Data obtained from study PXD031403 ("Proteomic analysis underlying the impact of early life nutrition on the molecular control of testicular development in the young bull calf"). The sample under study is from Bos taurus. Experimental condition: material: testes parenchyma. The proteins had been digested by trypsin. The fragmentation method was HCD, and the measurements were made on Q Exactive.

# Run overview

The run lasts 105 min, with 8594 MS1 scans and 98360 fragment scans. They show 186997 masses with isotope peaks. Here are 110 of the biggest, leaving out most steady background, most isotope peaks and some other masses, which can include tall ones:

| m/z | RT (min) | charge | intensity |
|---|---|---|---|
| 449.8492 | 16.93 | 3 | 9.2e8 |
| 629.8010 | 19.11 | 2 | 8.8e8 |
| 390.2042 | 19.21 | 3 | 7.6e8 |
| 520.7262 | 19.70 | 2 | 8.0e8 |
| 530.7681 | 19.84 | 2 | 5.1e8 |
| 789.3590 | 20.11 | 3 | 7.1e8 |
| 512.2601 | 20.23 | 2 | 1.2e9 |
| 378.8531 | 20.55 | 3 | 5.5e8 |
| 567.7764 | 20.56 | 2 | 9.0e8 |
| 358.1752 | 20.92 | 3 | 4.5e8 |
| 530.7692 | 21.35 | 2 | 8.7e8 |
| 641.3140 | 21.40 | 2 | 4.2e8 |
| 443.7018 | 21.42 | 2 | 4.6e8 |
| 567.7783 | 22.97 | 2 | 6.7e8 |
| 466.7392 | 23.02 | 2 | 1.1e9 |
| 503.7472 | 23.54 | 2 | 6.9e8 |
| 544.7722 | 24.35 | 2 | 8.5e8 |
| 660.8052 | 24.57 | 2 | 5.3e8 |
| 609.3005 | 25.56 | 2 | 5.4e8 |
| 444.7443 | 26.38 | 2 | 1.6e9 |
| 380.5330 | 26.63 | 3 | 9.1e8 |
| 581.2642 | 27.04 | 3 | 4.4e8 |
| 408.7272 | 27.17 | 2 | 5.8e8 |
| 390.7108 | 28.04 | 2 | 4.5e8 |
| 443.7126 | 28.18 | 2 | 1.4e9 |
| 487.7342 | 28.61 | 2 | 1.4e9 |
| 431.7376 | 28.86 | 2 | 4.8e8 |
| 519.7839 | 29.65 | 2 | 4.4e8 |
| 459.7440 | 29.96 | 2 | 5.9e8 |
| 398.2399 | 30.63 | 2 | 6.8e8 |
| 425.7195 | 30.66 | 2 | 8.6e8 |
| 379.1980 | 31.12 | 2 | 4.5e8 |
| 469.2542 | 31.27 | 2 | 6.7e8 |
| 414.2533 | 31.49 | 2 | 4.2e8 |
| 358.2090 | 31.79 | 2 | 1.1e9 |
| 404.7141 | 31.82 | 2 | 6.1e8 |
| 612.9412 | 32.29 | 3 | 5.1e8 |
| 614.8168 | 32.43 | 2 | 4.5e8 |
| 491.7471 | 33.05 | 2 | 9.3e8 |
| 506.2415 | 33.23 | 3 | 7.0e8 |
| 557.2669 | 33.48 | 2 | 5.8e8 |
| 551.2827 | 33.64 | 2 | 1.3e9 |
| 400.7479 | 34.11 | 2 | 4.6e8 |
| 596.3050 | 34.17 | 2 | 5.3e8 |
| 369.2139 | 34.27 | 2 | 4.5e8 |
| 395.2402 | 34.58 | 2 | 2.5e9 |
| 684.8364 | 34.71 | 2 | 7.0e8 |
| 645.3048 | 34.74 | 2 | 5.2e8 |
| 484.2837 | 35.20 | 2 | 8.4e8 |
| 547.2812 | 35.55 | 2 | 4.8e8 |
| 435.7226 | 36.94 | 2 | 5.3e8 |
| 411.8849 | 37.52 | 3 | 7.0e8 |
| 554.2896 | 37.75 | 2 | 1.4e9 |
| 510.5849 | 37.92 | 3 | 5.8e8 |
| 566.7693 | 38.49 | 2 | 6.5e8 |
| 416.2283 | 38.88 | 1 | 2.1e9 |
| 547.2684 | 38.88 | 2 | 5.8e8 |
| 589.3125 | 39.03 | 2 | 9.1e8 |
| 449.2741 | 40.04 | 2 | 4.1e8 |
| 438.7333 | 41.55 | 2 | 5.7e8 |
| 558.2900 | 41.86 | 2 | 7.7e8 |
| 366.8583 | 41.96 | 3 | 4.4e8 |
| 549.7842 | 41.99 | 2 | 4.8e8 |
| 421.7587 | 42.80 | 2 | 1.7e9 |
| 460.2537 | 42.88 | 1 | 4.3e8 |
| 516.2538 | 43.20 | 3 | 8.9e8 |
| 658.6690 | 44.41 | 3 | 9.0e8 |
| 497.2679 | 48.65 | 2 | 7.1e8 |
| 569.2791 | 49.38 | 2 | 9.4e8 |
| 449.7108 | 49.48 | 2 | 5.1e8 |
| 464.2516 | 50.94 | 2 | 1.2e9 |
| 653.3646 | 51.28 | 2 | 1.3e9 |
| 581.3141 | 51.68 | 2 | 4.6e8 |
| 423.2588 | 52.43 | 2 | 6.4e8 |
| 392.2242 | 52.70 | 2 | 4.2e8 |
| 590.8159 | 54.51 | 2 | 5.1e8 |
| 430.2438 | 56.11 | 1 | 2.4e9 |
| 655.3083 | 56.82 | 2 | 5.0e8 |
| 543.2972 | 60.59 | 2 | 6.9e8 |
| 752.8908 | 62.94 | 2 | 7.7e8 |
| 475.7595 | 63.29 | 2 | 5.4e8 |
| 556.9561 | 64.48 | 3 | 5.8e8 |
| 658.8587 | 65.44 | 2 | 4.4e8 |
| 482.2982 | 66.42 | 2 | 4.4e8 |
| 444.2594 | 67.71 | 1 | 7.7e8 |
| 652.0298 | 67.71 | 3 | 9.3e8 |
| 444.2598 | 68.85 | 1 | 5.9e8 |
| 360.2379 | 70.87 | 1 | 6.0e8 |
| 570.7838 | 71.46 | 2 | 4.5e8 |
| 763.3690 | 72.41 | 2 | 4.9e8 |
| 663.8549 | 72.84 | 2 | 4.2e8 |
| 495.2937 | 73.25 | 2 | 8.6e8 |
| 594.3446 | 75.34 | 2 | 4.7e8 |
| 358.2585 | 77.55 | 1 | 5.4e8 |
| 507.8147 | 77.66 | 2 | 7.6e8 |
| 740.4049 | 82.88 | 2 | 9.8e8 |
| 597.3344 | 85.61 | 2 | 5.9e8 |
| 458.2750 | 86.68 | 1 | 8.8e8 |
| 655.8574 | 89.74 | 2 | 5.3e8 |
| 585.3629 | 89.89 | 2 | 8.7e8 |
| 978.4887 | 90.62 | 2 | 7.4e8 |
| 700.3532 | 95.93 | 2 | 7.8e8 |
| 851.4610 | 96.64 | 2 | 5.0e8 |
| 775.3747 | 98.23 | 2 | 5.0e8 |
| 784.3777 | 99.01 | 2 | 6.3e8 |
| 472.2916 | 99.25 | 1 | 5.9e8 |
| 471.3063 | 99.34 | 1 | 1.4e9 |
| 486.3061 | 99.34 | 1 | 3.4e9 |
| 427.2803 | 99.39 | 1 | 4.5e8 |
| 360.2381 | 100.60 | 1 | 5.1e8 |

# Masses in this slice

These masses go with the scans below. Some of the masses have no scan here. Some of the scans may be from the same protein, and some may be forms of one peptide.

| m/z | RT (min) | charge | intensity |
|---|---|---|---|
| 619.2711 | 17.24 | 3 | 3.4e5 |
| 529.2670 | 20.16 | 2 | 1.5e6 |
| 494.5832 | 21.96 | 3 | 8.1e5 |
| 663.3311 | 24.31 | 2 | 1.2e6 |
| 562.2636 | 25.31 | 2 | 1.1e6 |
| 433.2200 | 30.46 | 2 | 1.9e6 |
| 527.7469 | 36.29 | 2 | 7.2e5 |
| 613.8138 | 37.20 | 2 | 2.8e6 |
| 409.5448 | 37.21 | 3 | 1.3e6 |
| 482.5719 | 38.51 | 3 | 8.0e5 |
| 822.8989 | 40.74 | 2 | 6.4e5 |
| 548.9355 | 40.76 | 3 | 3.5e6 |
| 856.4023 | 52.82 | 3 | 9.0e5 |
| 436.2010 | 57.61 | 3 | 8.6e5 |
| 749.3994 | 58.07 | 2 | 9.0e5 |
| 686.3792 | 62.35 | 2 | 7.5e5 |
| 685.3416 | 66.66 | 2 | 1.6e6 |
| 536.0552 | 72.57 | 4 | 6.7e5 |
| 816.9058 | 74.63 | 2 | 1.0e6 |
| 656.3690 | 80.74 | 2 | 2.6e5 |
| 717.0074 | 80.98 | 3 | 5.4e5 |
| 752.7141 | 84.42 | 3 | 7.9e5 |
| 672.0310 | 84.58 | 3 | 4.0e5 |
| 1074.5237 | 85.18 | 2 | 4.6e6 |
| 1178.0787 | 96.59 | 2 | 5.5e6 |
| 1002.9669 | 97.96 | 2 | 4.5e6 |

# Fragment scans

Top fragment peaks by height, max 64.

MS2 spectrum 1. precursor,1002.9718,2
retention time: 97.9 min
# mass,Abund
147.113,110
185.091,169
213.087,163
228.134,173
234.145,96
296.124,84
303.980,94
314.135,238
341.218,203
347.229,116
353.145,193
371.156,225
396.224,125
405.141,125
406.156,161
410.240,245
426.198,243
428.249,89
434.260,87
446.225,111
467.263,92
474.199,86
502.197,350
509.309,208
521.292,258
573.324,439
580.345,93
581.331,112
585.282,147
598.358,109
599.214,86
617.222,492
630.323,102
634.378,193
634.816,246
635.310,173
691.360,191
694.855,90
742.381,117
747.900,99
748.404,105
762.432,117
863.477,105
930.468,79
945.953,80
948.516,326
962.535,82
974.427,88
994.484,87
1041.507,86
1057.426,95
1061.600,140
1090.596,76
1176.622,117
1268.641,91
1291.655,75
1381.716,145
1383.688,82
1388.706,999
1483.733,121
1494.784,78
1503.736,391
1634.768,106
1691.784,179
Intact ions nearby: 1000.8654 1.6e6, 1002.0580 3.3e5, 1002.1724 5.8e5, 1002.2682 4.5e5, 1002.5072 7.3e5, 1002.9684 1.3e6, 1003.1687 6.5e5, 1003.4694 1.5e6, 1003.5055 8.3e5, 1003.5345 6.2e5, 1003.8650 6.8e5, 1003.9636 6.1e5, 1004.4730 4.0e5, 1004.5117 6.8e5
Interpreted peaks:
mz,ion
147.113,y1
185.091,a2
213.087,b2
296.124,b3-H2O
314.135,b3
347.229,y3
353.145,b4-H2O
371.156,b4
405.141,int. TGMD
434.260,y4
474.199,a5
502.197,b5
521.292,y5
599.214,b6-H2O
617.222,b6
634.378,y6
694.855,y12++
762.432,y7
948.516,y8
1057.426,b10
1061.600,y9
1176.622,y10
1291.655,y11
1388.706,y12
1503.736,y13
1634.768,y14
1691.784,y15
Likeliest peptide: DPTGMDPDDIWQLSSSLK, 0.90
From: Signal peptidase complex subunit 2 (SPCS2, E1BEI2)

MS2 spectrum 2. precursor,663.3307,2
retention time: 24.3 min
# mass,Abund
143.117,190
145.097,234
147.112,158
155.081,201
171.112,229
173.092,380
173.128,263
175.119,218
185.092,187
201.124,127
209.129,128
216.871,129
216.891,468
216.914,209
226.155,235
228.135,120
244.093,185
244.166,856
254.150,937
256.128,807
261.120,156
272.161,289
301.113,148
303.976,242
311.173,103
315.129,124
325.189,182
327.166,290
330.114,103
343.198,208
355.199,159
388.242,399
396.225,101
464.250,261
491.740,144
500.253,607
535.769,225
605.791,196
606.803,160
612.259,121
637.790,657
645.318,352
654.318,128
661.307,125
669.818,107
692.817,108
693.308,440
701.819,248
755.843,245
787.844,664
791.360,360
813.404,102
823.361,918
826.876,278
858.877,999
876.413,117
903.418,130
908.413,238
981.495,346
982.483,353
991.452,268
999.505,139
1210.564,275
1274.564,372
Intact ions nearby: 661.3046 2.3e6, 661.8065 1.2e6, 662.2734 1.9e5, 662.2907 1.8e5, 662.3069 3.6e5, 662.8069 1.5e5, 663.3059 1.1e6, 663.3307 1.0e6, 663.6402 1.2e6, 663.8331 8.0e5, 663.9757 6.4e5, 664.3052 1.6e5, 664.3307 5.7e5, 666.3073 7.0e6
Interpreted peaks:
mz,ion
175.119,y1
185.092,b2
228.135,a3
256.128,b3
311.173,int. AAAP
327.166,b4
388.242,y3
491.740,y10-NH3++
500.253,y10++
535.769,y11++
606.803,y13++
654.318,p-H2O++
813.404,y8-H2O
981.495,y10-H2O
982.483,y10-NH3
999.505,y10
Likeliest peptide: (+42.01)-AAAAPAAAGEDGRR, 0.90
From: Rab GTPase-binding effector protein 2 (RABEP2, A4FUG8)
Probable second peptide in the scan: ATVAAGDQPADAEM(+15.99)RDEPK, 3+, precursor 663.31. Ions: y1 147.112, b2 173.092, y2 244.166, b3 272.161, b4 343.198, y8 991.452, y11 1274.564

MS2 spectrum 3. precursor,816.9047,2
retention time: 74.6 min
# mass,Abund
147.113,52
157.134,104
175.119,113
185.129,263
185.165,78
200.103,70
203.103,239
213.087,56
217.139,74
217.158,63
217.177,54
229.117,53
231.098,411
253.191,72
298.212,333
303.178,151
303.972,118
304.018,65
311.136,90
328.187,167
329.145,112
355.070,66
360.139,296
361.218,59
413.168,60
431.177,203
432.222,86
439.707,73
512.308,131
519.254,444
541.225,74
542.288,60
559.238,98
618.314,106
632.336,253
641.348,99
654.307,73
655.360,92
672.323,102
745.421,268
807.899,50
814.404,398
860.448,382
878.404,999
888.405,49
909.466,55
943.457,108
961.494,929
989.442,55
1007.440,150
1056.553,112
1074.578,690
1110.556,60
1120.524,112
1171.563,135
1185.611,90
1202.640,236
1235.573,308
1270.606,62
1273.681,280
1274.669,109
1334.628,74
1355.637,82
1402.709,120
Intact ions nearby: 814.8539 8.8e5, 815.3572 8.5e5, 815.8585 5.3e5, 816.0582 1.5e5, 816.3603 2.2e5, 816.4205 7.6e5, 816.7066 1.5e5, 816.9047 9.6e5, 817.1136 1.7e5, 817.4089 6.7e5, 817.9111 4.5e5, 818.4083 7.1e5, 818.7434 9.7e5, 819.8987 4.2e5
Interpreted peaks:
mz,ion
175.119,y1
200.103,int. AQ
203.103,a2
213.087,b2-H2O
229.117,int. DL
231.098,b2
303.178,y2
311.136,int. EAQ-H2O
329.145,int. EAQ
360.139,b3
413.168,b4-H2O
431.177,b4
432.222,y3
519.254,y4
541.225,b5-H2O
559.238,b5
632.336,y5
654.307,b6-H2O
672.323,b6
745.421,y6
807.899,p-H2O++
860.448,y7
888.405,b8
961.494,y8
1074.578,y9
1185.611,y10-NH3
1202.640,y10
1273.681,y11
1402.709,y12
Likeliest peptide: TEEAQLTDLLSEQR, 0.99
From: Rab GTPase-binding effector protein 2 (RABEP2, A4FUG8)
Probable second peptide in the scan: AILVDLEPGTM(+15.99)DSVR, 2+, precursor 816.42. Ions: b2 185.129, b3 298.212, y3 361.218, b5 512.308, y8 878.404, y9 1007.440, y10 1120.524, y12 1334.628

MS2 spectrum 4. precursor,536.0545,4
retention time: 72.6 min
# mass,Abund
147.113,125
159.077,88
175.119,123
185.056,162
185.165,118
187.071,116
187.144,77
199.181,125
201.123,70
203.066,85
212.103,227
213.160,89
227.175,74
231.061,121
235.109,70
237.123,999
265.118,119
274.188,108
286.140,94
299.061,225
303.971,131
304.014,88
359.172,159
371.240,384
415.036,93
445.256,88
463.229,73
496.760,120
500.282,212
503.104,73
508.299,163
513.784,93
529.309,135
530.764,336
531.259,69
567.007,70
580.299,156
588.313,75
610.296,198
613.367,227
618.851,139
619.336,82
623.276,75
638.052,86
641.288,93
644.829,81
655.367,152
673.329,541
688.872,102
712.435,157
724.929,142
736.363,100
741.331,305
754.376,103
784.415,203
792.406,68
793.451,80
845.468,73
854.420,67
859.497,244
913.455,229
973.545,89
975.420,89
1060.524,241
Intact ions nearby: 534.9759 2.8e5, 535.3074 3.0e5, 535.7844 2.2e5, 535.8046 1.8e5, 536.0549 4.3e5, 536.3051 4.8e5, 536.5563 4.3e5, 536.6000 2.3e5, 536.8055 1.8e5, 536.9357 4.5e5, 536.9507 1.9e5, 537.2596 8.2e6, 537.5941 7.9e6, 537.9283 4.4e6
Interpreted peaks:
mz,ion
147.113,y1
203.066,a2
231.061,b2
445.256,y8++
513.784,y9++
529.309,y14+++
567.007,y15+++
618.851,y11++
724.929,y13++
793.451,y14++
Likeliest peptide: DDVILHVLPLHHVHGVVNK, 0.90
From: Malonate--CoA ligase ACSF3, mitochondrial (ACSF3, Q58DN7)

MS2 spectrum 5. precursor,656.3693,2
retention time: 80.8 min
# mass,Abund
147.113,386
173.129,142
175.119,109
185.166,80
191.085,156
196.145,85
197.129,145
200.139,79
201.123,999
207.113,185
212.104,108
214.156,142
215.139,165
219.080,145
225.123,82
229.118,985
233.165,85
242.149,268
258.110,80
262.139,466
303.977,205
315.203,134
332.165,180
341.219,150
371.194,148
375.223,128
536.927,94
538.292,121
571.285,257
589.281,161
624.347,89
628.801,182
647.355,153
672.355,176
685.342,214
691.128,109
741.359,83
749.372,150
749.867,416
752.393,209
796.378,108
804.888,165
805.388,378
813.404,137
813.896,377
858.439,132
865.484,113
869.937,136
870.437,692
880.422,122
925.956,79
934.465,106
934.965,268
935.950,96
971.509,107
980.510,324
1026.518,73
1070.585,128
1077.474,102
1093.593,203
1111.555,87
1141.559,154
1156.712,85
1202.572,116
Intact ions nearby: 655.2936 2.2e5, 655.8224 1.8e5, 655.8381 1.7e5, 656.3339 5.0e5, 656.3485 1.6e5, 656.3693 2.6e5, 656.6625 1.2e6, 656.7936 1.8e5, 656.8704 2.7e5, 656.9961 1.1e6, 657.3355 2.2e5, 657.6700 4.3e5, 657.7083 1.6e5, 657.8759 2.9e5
Interpreted peaks:
mz,ion
147.113,y1
200.139,y2-H2O
201.123,y2-NH3
214.156,a2
225.123,b2-NH3
242.149,b2
315.203,y3
341.219,b3
647.355,p-H2O++
672.355,y6
858.439,y7
971.509,y8
980.510,b8-NH3
1070.585,y9
Likeliest peptide: QIVLWVEEPAK, 0.99
From: Probable ATP-dependent RNA helicase DDX59 (DDX59, A0A3Q1NMG4)

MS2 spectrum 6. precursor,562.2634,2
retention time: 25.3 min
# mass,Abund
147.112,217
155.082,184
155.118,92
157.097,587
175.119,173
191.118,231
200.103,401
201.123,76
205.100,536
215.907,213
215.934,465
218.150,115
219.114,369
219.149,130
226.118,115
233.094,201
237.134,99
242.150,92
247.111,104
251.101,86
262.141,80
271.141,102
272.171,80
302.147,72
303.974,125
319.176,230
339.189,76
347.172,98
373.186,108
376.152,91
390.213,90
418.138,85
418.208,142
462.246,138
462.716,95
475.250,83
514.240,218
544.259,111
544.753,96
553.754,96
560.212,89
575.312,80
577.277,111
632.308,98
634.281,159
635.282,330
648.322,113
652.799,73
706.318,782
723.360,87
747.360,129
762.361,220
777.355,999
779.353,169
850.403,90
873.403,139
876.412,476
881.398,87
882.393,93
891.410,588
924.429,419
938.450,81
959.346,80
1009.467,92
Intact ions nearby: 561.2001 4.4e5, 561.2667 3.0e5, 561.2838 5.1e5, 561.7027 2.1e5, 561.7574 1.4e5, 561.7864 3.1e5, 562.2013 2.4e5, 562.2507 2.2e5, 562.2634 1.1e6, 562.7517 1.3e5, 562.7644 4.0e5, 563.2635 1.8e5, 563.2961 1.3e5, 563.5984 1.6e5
Interpreted peaks:
mz,ion
147.112,y1
200.103,b3
201.123,y2-NH3
218.150,y2
319.176,a4
347.172,b4
390.213,a5
418.138,int. C(+57.02)QE
418.208,b5
462.716,y8++
475.250,y4
553.754,p-NH3++
635.282,y5
706.318,y6
777.355,y7
924.429,y8
Likeliest peptide: AGAFAAC(+57.02)QEAK, 0.99
From: E3 ubiquitin-protein ligase (UBR1, E1BIW0)

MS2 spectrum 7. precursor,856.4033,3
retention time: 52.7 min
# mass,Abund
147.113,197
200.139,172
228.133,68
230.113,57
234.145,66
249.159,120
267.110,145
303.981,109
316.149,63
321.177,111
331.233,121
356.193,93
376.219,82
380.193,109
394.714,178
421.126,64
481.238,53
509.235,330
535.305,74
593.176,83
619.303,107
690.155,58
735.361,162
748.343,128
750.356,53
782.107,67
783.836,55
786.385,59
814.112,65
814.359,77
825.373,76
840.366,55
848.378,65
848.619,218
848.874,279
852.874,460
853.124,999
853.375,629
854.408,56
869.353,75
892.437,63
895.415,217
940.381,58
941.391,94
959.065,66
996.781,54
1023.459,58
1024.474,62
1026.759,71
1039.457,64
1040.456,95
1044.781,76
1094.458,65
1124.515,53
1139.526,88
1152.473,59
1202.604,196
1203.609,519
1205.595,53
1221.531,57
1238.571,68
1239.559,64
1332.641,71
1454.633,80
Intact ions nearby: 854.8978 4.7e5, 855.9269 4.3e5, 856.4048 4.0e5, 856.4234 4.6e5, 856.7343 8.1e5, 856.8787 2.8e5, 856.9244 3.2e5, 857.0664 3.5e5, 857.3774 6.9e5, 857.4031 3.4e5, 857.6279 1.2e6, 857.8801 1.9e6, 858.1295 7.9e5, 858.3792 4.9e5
Interpreted peaks:
mz,ion
147.113,y1
200.139,a2
228.133,b2
356.193,b3
376.219,y3
619.303,y5
748.343,y6
848.378,y14++
854.408,b8-H2O
895.415,y7
1023.459,y8
1124.515,y9
1221.531,y10-NH3
1238.571,y10
1454.633,y12
Likeliest peptide: NLQTEQASLQSENTQFENETQK, 0.99
From: Melanoma inhibitory activity protein 2 (MIA2, A0A3Q1MUH0)

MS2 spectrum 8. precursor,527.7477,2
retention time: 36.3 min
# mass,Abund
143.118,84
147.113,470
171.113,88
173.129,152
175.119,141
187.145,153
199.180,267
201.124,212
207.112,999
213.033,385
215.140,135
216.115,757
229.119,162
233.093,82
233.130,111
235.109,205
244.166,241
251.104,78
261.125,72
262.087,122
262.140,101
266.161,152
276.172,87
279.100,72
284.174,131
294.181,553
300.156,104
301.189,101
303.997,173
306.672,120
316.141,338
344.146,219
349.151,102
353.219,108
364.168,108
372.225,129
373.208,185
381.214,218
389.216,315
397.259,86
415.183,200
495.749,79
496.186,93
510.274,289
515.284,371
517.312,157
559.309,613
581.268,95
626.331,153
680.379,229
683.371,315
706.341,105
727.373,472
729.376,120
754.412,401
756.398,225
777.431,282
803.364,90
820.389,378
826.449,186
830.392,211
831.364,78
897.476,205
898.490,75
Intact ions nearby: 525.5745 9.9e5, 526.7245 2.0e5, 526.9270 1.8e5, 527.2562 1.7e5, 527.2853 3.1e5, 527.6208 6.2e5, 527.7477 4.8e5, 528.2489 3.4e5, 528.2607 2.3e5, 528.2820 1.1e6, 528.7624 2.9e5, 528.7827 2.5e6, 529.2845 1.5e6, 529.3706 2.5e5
Interpreted peaks:
mz,ion
147.113,y1
207.112,a2
235.109,b2
262.140,y2
349.151,b3
495.749,p-CH4SO++
496.186,b4
559.309,y5
706.341,y6
803.364,y7-NH3
820.389,y7
Likeliest peptide: SFNM(+15.99)PSLDK, 0.99
From: Melanoma inhibitory activity protein 2 (MIA2, A0A3Q1MUH0)

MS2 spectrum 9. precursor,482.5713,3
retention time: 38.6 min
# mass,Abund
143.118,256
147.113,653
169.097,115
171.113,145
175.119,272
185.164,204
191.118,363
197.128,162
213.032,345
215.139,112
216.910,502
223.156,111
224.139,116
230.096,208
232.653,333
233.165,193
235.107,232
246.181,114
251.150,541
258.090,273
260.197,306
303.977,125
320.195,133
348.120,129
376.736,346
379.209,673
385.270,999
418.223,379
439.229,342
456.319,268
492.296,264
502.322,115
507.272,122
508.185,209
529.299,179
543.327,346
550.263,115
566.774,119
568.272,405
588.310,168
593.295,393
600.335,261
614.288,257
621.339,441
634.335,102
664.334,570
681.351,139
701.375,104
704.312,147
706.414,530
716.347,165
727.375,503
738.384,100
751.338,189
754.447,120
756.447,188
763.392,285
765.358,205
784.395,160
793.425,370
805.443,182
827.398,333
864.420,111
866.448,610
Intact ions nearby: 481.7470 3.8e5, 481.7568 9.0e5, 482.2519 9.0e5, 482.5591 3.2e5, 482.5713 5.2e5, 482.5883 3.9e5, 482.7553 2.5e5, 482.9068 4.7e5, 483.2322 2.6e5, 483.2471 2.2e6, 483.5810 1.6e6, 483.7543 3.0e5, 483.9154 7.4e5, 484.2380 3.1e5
Interpreted peaks:
mz,ion
175.119,y1
418.223,b4-H2O
439.229,y3
507.272,b5
550.263,y4-H2O
568.272,y4
664.334,y5-NH3
681.351,y5
765.358,b7
Likeliest peptide: INHAAEELETYR, 0.90
From: Melanoma inhibitory activity protein 2 (MIA2, A0A3Q1MUH0)
Probable second peptide in the scan: IHQIEYAM(+15.99)EAVK, 3+, precursor 483.25. Ions: y1 147.113, y2 246.181, b2 251.150, b3 379.209, b4 492.296, y5 593.295, b5 621.339, b6 784.395, y7 827.398

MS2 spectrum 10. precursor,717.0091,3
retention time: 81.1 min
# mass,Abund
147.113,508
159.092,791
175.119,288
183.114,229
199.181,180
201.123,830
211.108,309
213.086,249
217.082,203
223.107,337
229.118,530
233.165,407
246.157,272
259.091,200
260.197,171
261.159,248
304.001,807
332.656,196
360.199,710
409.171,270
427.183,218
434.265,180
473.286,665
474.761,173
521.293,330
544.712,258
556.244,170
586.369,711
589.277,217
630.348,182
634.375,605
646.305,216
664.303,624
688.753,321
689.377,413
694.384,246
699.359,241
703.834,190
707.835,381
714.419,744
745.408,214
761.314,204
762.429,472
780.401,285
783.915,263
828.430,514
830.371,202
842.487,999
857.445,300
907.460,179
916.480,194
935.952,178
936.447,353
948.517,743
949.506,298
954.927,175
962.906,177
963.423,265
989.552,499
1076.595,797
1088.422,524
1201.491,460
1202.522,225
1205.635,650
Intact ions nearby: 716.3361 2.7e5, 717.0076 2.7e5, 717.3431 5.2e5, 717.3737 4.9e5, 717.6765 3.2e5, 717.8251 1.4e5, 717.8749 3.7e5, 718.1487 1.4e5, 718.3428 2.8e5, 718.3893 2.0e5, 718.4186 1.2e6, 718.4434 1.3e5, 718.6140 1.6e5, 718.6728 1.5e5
Against scan 1, the neutral mass is about 144.08 Da heavier. Recurring here: scan 1's y1, y4, y5, y6, y7 and y8. Shifted by that mass: that scan's b6 to 761.314 (b7 here), b10 to 1201.491 (b11 here).
Interpreted peaks:
mz,ion
147.113,y1
159.092,imm W
260.197,y2
434.265,y4
474.761,y8++
521.293,y5
544.712,b10++
634.375,y6
745.408,y7-NH3
761.314,b7
762.429,y7
948.517,y8
1088.422,b10
1201.491,b11
Likeliest peptide: KDPTGM(+15.99)DPDDIWQLSSSLK, 0.99
From: Signal peptidase complex subunit 2 (SPCS2, E1BEI2)
Probable second peptide in the scan: EVESFQQLLNAR, 2+, precursor 717.37. Ions: y1 175.119, b2 229.118, y2 246.157, y3 360.199, y4 473.286, y5 586.369, y7 842.487, y8 989.552, y10 1205.635

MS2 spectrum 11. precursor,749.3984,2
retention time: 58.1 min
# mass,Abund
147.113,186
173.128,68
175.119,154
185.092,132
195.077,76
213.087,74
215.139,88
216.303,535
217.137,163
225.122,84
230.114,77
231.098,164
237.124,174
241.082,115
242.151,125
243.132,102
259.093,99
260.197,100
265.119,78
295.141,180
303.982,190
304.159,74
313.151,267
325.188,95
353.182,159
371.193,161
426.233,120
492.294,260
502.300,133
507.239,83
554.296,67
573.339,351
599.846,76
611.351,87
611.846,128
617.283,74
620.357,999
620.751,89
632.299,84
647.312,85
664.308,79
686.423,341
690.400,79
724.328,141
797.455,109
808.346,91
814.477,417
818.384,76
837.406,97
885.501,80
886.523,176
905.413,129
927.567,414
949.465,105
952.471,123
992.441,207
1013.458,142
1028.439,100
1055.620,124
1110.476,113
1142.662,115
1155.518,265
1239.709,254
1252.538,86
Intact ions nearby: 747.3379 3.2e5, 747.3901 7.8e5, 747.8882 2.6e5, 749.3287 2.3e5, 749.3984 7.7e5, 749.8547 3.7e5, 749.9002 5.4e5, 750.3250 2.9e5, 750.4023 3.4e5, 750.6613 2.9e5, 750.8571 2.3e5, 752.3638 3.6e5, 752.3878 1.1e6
Interpreted peaks:
mz,ion
147.113,y1
185.092,int. PS
231.098,a2
241.082,b2-H2O
242.151,int. QL
259.093,b2
260.197,y2
295.141,int. PSQ-H2O
313.151,int. PSQ
426.233,int. PSQL
502.300,y5
554.296,int. PSQLQ
573.339,y6
611.351,y12-H2O++
611.846,y12-NH3++
620.357,y12++
686.423,y7
797.455,y8-NH3
814.477,y8
927.567,y9
1055.620,y10
1142.662,y11
1239.709,y12
Likeliest peptide: EEPSQLQLANGALK, 0.99
From: RAB5 interacting factor (RAB5IF, Q3T187)

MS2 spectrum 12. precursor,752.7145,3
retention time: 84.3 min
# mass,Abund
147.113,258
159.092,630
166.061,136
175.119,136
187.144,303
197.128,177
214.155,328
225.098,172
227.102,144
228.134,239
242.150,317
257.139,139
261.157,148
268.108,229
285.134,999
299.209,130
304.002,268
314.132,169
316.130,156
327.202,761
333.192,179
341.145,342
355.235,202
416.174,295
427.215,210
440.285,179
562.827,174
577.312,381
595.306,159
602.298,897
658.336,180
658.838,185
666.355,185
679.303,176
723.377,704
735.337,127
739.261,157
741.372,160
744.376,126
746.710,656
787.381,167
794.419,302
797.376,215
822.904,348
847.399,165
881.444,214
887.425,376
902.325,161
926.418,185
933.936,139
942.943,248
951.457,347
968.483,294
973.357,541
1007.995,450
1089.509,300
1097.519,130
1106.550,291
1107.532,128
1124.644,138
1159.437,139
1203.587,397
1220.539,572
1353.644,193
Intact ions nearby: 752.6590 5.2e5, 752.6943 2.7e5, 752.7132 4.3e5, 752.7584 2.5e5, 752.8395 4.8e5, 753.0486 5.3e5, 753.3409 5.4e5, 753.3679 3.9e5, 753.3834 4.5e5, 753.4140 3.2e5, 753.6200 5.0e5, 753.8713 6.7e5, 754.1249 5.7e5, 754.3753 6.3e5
Interpreted peaks:
mz,ion
147.113,y1
159.092,imm W
214.155,a2
242.150,b2
261.157,y2
355.235,b3
595.306,b5-NH3
658.336,y10++
658.838,y10++ isotope
666.355,b6-NH3
746.710,p-H2O+++
787.381,y12++
822.904,y13++
887.425,y14++
942.943,y15-NH3++
951.457,y15++
1007.995,y16++
Likeliest peptide: QLLQEAEEWREQVNELNK, 0.90
From: Melanoma inhibitory activity protein 2 (MIA2, A0A3Q1MUH0)

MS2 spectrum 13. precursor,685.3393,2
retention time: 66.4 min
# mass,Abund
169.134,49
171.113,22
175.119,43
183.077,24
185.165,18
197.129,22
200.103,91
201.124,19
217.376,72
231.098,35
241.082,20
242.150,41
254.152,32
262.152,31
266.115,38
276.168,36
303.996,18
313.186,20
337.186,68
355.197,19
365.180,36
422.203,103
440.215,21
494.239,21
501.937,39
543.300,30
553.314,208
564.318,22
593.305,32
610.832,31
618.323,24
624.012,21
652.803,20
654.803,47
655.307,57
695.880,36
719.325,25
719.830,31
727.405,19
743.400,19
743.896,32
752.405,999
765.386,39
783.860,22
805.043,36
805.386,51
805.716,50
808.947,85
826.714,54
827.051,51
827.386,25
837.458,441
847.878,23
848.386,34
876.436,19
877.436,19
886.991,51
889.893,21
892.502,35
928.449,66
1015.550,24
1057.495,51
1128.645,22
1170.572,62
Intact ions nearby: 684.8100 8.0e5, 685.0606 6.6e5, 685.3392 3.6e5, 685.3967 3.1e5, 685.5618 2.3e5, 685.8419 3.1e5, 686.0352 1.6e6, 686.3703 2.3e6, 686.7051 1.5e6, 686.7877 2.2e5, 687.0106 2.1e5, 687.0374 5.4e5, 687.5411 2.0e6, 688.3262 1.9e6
Interpreted peaks:
mz,ion
175.119,y1
183.077,b2-NH3
200.103,b2
262.152,y2
313.186,b3
618.323,y5
765.386,y6
928.449,y7
1057.495,y8
1170.572,y9
Likeliest peptide: AQLEYFIQDSR, 0.90
From: Malonate--CoA ligase ACSF3, mitochondrial (ACSF3, Q58DN7)

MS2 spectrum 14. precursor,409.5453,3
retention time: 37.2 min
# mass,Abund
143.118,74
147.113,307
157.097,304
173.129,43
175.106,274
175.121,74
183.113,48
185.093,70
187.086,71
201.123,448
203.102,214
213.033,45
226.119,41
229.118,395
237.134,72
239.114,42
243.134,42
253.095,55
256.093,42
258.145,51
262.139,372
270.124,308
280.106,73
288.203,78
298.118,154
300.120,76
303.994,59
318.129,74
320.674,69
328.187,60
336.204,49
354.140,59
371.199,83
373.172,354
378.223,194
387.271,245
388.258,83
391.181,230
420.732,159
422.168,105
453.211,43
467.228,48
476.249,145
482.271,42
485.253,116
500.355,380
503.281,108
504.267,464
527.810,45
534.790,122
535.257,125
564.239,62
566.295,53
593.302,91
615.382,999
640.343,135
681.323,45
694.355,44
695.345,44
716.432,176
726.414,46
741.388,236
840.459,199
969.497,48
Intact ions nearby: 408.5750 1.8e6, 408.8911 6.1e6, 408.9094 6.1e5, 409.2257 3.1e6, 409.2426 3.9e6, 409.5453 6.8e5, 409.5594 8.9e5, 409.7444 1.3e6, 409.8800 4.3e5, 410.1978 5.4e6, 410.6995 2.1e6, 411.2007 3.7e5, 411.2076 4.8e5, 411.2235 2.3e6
Interpreted peaks:
mz,ion
147.113,y1
237.134,b2
262.139,y2
336.204,b3
422.168,y3
535.257,y4
593.302,b5
Likeliest peptide: VHVEQVLC(+57.02)DK, 0.90
From: Melanoma inhibitory activity protein 2 (MIA2, A0A3Q1MUH0)

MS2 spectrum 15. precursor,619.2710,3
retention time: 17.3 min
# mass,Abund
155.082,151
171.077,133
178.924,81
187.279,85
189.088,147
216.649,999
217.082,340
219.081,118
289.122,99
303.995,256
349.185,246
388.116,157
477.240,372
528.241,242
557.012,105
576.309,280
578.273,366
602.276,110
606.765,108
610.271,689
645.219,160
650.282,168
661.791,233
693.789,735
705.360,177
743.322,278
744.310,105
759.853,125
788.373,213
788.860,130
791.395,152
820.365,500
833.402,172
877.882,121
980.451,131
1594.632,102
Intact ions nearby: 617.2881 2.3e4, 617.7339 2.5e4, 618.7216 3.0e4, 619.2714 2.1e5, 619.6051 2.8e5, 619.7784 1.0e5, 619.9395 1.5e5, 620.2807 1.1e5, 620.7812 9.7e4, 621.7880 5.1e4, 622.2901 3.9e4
Interpreted peaks:
mz,ion
189.088,a2
217.082,b2
528.241,y14+++
606.765,y10++
650.282,y11++
661.791,y12-CH4SO++
693.789,y12++
743.322,y13++
820.365,y15++
877.882,y16++
Likeliest peptide: TDGPVSSEM(+15.99)ESSRNESK, 0.90
From: Melanoma inhibitory activity protein 2 (MIA2, A0A3Q1MUH0)
Probable second peptide in the scan: QEM(+15.99)QEVQSSR, 2+, precursor 619.28. Ions: y3 349.185, y4 477.240, y5 576.309, y8 980.451

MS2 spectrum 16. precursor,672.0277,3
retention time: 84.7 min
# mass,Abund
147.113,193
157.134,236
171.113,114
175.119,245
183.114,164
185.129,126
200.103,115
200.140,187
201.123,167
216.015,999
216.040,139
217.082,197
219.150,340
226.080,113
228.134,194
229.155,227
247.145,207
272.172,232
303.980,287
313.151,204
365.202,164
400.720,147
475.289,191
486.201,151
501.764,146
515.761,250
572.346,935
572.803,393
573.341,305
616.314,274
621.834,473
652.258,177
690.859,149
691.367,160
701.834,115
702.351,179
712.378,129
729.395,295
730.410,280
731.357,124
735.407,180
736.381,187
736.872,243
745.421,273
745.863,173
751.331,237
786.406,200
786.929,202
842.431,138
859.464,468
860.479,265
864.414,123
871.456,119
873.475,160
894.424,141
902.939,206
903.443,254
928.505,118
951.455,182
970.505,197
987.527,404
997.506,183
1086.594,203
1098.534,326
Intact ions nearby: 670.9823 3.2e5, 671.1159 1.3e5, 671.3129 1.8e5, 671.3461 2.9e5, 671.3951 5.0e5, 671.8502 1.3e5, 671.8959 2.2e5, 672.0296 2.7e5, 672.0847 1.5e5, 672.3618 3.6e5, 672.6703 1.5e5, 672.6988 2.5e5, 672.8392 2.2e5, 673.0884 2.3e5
Interpreted peaks:
mz,ion
175.119,y1
486.201,b4-NH3
616.314,b5
712.378,b6-NH3
729.395,b6
745.421,y6
842.431,y7-NH3
859.464,y7
970.505,y8-NH3
987.527,y8
1086.594,y9
Likeliest peptide: QM(+15.99)QVLLAQVQNSEQLLR, 0.90
From: Rab GTPase-binding effector protein 2 (RABEP2, A4FUG8)

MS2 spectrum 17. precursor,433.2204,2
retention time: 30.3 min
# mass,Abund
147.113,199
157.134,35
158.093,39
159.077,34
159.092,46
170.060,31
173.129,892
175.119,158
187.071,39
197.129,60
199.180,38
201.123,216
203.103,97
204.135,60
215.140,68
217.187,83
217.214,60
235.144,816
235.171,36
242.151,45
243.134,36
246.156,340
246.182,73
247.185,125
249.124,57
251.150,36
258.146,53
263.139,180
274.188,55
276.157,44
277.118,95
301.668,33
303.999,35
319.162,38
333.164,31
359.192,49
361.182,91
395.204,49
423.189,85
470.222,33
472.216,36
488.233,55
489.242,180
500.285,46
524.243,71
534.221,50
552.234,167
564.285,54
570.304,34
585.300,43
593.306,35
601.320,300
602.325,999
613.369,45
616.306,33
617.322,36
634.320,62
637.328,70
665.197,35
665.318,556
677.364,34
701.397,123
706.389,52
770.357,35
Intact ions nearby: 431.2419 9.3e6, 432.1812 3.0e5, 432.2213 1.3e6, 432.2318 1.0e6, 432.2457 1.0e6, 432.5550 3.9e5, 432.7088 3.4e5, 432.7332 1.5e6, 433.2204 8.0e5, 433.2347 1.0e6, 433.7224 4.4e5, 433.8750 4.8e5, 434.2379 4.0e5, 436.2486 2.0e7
Interpreted peaks:
mz,ion
147.113,y1
173.129,a2
201.123,b2
258.146,y2-H2O
276.157,y2
333.164,y5++
359.192,y3-CH4SO
423.189,y3
488.233,y4-CH4SO
534.221,y4-H2O
552.234,y4
601.320,y5-CH4SO
665.318,y5
Likeliest peptide: SLLEM(+15.99)EK, 0.98
From: Protein phosphatase 1 regulatory subunit (PPP1R12A, A0A3Q1MLL6)

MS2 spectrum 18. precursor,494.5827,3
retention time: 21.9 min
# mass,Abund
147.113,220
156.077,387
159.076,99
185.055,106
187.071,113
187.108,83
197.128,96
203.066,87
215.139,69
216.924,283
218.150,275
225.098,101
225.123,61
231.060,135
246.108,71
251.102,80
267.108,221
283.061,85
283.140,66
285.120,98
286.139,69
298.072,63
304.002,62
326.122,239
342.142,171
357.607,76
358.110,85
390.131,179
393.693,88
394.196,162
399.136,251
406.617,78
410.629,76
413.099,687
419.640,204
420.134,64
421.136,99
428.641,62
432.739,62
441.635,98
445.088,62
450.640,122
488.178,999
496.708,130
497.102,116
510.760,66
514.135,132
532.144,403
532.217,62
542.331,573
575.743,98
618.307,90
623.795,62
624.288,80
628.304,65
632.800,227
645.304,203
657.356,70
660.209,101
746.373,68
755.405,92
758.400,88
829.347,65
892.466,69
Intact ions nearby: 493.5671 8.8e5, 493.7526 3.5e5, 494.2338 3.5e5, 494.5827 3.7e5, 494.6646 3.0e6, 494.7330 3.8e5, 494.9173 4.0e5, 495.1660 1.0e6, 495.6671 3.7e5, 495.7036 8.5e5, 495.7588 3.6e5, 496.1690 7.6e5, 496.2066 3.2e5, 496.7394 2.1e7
Interpreted peaks:
mz,ion
147.113,y1
215.139,a2
218.150,y2
225.123,b2-H2O
510.760,b8++
623.795,b10-H2O++
624.288,b10-NH3++
632.800,b10++
755.405,b6
892.466,b7
Likeliest peptide: ELRLENHQEDAK, 0.90
From: Cell growth-regulating nucleolar protein (LYAR, A0AAA9RX06)

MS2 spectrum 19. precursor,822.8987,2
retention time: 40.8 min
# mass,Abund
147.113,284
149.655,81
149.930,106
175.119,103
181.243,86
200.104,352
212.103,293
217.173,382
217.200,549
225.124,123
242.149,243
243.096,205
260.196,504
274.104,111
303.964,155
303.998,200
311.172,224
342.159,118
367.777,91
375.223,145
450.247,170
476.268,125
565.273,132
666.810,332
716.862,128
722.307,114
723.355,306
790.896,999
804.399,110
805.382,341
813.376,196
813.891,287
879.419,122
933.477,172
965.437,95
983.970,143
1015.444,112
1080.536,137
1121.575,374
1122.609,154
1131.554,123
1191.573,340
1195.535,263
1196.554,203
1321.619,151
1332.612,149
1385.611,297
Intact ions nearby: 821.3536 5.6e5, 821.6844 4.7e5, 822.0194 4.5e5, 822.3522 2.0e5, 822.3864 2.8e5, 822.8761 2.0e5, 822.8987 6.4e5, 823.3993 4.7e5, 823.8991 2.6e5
Interpreted peaks:
mz,ion
147.113,y1
200.104,b2
260.196,y2
375.223,y3
450.247,b4
476.268,y4
565.273,b5
666.810,y11++
723.355,y12++
790.896,p-CH4SO++
813.891,p-H2O++
1080.536,y9
1131.554,y10-CH4SO
1195.535,y10
1332.612,y11
1385.611,b12
Likeliest peptide: AQLHDTNM(+15.99)ELTDLK, 0.99
From: Protein phosphatase 1 regulatory subunit (PPP1R12A, A0A3Q1MLL6)

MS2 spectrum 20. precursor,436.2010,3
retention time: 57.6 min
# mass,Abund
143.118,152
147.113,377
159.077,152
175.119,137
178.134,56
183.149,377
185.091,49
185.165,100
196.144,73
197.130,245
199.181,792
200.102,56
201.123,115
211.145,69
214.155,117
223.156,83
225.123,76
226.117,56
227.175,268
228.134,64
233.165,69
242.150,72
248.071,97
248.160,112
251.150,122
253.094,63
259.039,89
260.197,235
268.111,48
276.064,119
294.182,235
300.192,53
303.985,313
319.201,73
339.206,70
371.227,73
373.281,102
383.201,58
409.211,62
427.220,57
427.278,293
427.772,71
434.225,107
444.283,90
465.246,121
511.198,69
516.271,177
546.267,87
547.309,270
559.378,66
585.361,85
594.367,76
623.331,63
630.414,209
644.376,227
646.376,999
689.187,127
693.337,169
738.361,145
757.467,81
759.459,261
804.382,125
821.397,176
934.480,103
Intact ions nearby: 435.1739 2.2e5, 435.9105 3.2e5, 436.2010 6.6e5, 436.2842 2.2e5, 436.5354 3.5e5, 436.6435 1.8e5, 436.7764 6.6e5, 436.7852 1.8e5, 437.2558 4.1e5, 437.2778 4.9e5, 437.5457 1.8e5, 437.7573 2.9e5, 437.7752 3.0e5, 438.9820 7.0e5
Interpreted peaks:
mz,ion
147.113,y1
248.071,a2
276.064,b2
294.182,y2
409.211,y3
516.271,y8++
546.267,y4
693.337,y5
821.397,y6
934.480,y7
Likeliest peptide: DC(+57.02)PLQFHDFK, 0.99
From: Transcriptional adapter 3 (TADA3, Q5EAE2)
Probable second peptide in the scan: LLVLDATK, 2+, precursor 436.78. Ions: b2 227.175, y2 248.160, y3 319.201, y4 434.225, y5 547.309, y6 646.376, y7 759.459

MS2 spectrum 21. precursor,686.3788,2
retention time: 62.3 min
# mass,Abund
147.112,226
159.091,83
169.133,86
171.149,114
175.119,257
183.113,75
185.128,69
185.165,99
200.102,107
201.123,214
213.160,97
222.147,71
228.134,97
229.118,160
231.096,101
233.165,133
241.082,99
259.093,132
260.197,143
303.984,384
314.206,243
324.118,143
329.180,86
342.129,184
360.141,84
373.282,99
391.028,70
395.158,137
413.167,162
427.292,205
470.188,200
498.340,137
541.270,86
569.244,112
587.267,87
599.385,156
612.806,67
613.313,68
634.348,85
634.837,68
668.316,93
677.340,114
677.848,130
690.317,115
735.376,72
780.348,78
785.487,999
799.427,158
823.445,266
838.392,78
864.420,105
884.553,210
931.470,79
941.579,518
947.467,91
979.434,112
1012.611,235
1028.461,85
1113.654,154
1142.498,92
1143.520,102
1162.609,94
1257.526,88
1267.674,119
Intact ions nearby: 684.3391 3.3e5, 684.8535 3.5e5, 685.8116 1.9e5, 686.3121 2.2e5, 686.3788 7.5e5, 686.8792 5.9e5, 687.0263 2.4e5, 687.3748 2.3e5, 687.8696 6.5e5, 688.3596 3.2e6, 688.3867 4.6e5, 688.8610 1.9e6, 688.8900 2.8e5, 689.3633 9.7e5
Interpreted peaks:
mz,ion
175.119,y1
228.134,int. AGV
231.096,a2
241.082,b2-H2O
259.093,b2
329.180,int. TAGV
342.129,b3-H2O
360.141,b3
413.167,b4-H2O
470.188,b5-H2O
498.340,y4
587.267,b6
599.385,y5
668.316,b7-H2O
785.487,y7
884.553,y8
941.579,y9
1012.611,y10
1113.654,y11
Likeliest peptide: EETAGVVSTPLIR, 0.99
From: Leukocyte antigen (BoLA-DQB, Q9TVC6)

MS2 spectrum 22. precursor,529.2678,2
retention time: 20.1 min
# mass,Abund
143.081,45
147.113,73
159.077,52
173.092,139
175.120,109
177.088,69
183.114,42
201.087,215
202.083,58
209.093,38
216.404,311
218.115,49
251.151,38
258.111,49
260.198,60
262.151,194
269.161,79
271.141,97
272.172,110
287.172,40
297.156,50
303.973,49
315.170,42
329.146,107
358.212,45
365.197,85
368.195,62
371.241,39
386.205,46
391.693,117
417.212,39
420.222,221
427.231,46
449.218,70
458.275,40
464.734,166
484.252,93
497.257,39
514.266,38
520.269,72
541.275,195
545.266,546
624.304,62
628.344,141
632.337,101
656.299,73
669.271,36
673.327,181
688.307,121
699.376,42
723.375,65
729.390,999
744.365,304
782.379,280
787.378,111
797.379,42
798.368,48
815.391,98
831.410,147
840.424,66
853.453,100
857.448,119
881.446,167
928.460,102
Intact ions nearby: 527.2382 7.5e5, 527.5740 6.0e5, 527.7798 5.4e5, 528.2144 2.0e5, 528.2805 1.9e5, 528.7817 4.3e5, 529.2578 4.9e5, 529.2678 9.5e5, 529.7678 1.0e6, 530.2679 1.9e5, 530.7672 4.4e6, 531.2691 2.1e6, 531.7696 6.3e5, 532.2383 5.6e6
Interpreted peaks:
mz,ion
173.092,a2
175.120,y1
201.087,b2
272.172,y2
329.146,b3
365.197,y7++
371.241,y3
420.222,y8-H2O++
458.275,y4
632.337,y6
729.390,y7
840.424,y8-NH3
857.448,y8
Likeliest peptide: AEQPSSSVPR, 0.99
From: Rab GTPase-binding effector protein 2 (RABEP2, A4FUG8)

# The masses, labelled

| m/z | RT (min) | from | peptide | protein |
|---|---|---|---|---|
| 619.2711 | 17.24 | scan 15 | TDGPVSSEM(+15.99)ESSRNESK | MIA2 |
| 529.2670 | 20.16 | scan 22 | AEQPSSSVPR | RABEP2 |
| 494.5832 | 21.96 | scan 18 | ELRLENHQEDAK | LYAR |
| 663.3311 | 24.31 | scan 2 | (+42.01)-AAAAPAAAGEDGRR | RABEP2 |
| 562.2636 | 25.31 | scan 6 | AGAFAAC(+57.02)QEAK | UBR1 |
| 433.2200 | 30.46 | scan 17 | SLLEM(+15.99)EK | PPP1R12A |
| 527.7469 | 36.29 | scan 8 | SFNM(+15.99)PSLDK | MIA2 |
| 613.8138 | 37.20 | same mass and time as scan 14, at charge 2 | VHVEQVLC(+57.02)DK | MIA2 |
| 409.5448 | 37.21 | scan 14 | VHVEQVLC(+57.02)DK | MIA2 |
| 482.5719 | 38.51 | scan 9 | INHAAEELETYR | MIA2 |
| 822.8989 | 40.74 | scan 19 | AQLHDTNM(+15.99)ELTDLK | PPP1R12A |
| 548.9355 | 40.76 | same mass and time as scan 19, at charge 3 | AQLHDTNM(+15.99)ELTDLK | PPP1R12A |
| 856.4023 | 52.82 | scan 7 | NLQTEQASLQSENTQFENETQK | MIA2 |
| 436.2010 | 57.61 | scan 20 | DC(+57.02)PLQFHDFK | TADA3 |
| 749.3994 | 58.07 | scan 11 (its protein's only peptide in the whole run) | EEPSQLQLANGALK | RAB5IF (rests on one peptide) |
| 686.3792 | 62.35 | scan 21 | EETAGVVSTPLIR | BoLA-DQB |
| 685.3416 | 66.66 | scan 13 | AQLEYFIQDSR | ACSF3 |
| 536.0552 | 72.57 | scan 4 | DDVILHVLPLHHVHGVVNK | ACSF3 |
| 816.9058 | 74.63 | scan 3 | TEEAQLTDLLSEQR | RABEP2 |
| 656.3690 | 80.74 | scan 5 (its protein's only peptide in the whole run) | QIVLWVEEPAK | DDX59 (rests on one peptide) |
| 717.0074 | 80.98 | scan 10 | KDPTGM(+15.99)DPDDIWQLSSSLK | SPCS2 |
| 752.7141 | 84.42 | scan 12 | QLLQEAEEWREQVNELNK | MIA2 |
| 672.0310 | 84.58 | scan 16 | QM(+15.99)QVLLAQVQNSEQLLR | RABEP2 |
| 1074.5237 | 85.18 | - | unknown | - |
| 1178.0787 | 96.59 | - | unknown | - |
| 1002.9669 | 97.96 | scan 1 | DPTGMDPDDIWQLSSSLK | SPCS2 |

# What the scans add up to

- Scans 1 and 10: 2 peptides of Signal peptidase complex subunit 2 (SPCS2, E1BEI2). These scans cover residues 146-164 of its 226 residues.
- Scans 2, 3, 16 and 22: 4 peptides of Rab GTPase-binding effector protein 2 (RABEP2, A4FUG8). These scans cover residues 2-15, 328-344, 387-396 and 511-524 of its 585 residues.
- Scans 4 and 13: 2 peptides of Malonate--CoA ligase ACSF3, mitochondrial (ACSF3, Q58DN7). These scans cover residues 133-143 and 236-254 of its 586 residues.
- Scans 7, 8, 9, 12, 14 and 15: 6 peptides of Melanoma inhibitory activity protein 2 (MIA2, A0A3Q1MUH0). These scans cover residues 829-846, 856-865, 961-982, 1026-1037 and 1247-1272 of its 1409 residues.
- Scans 17 and 19: 2 peptides of Protein phosphatase 1 regulatory subunit (PPP1R12A, A0A3Q1MLL6). These scans cover residues 946-959 and 976-982 of its 1028 residues.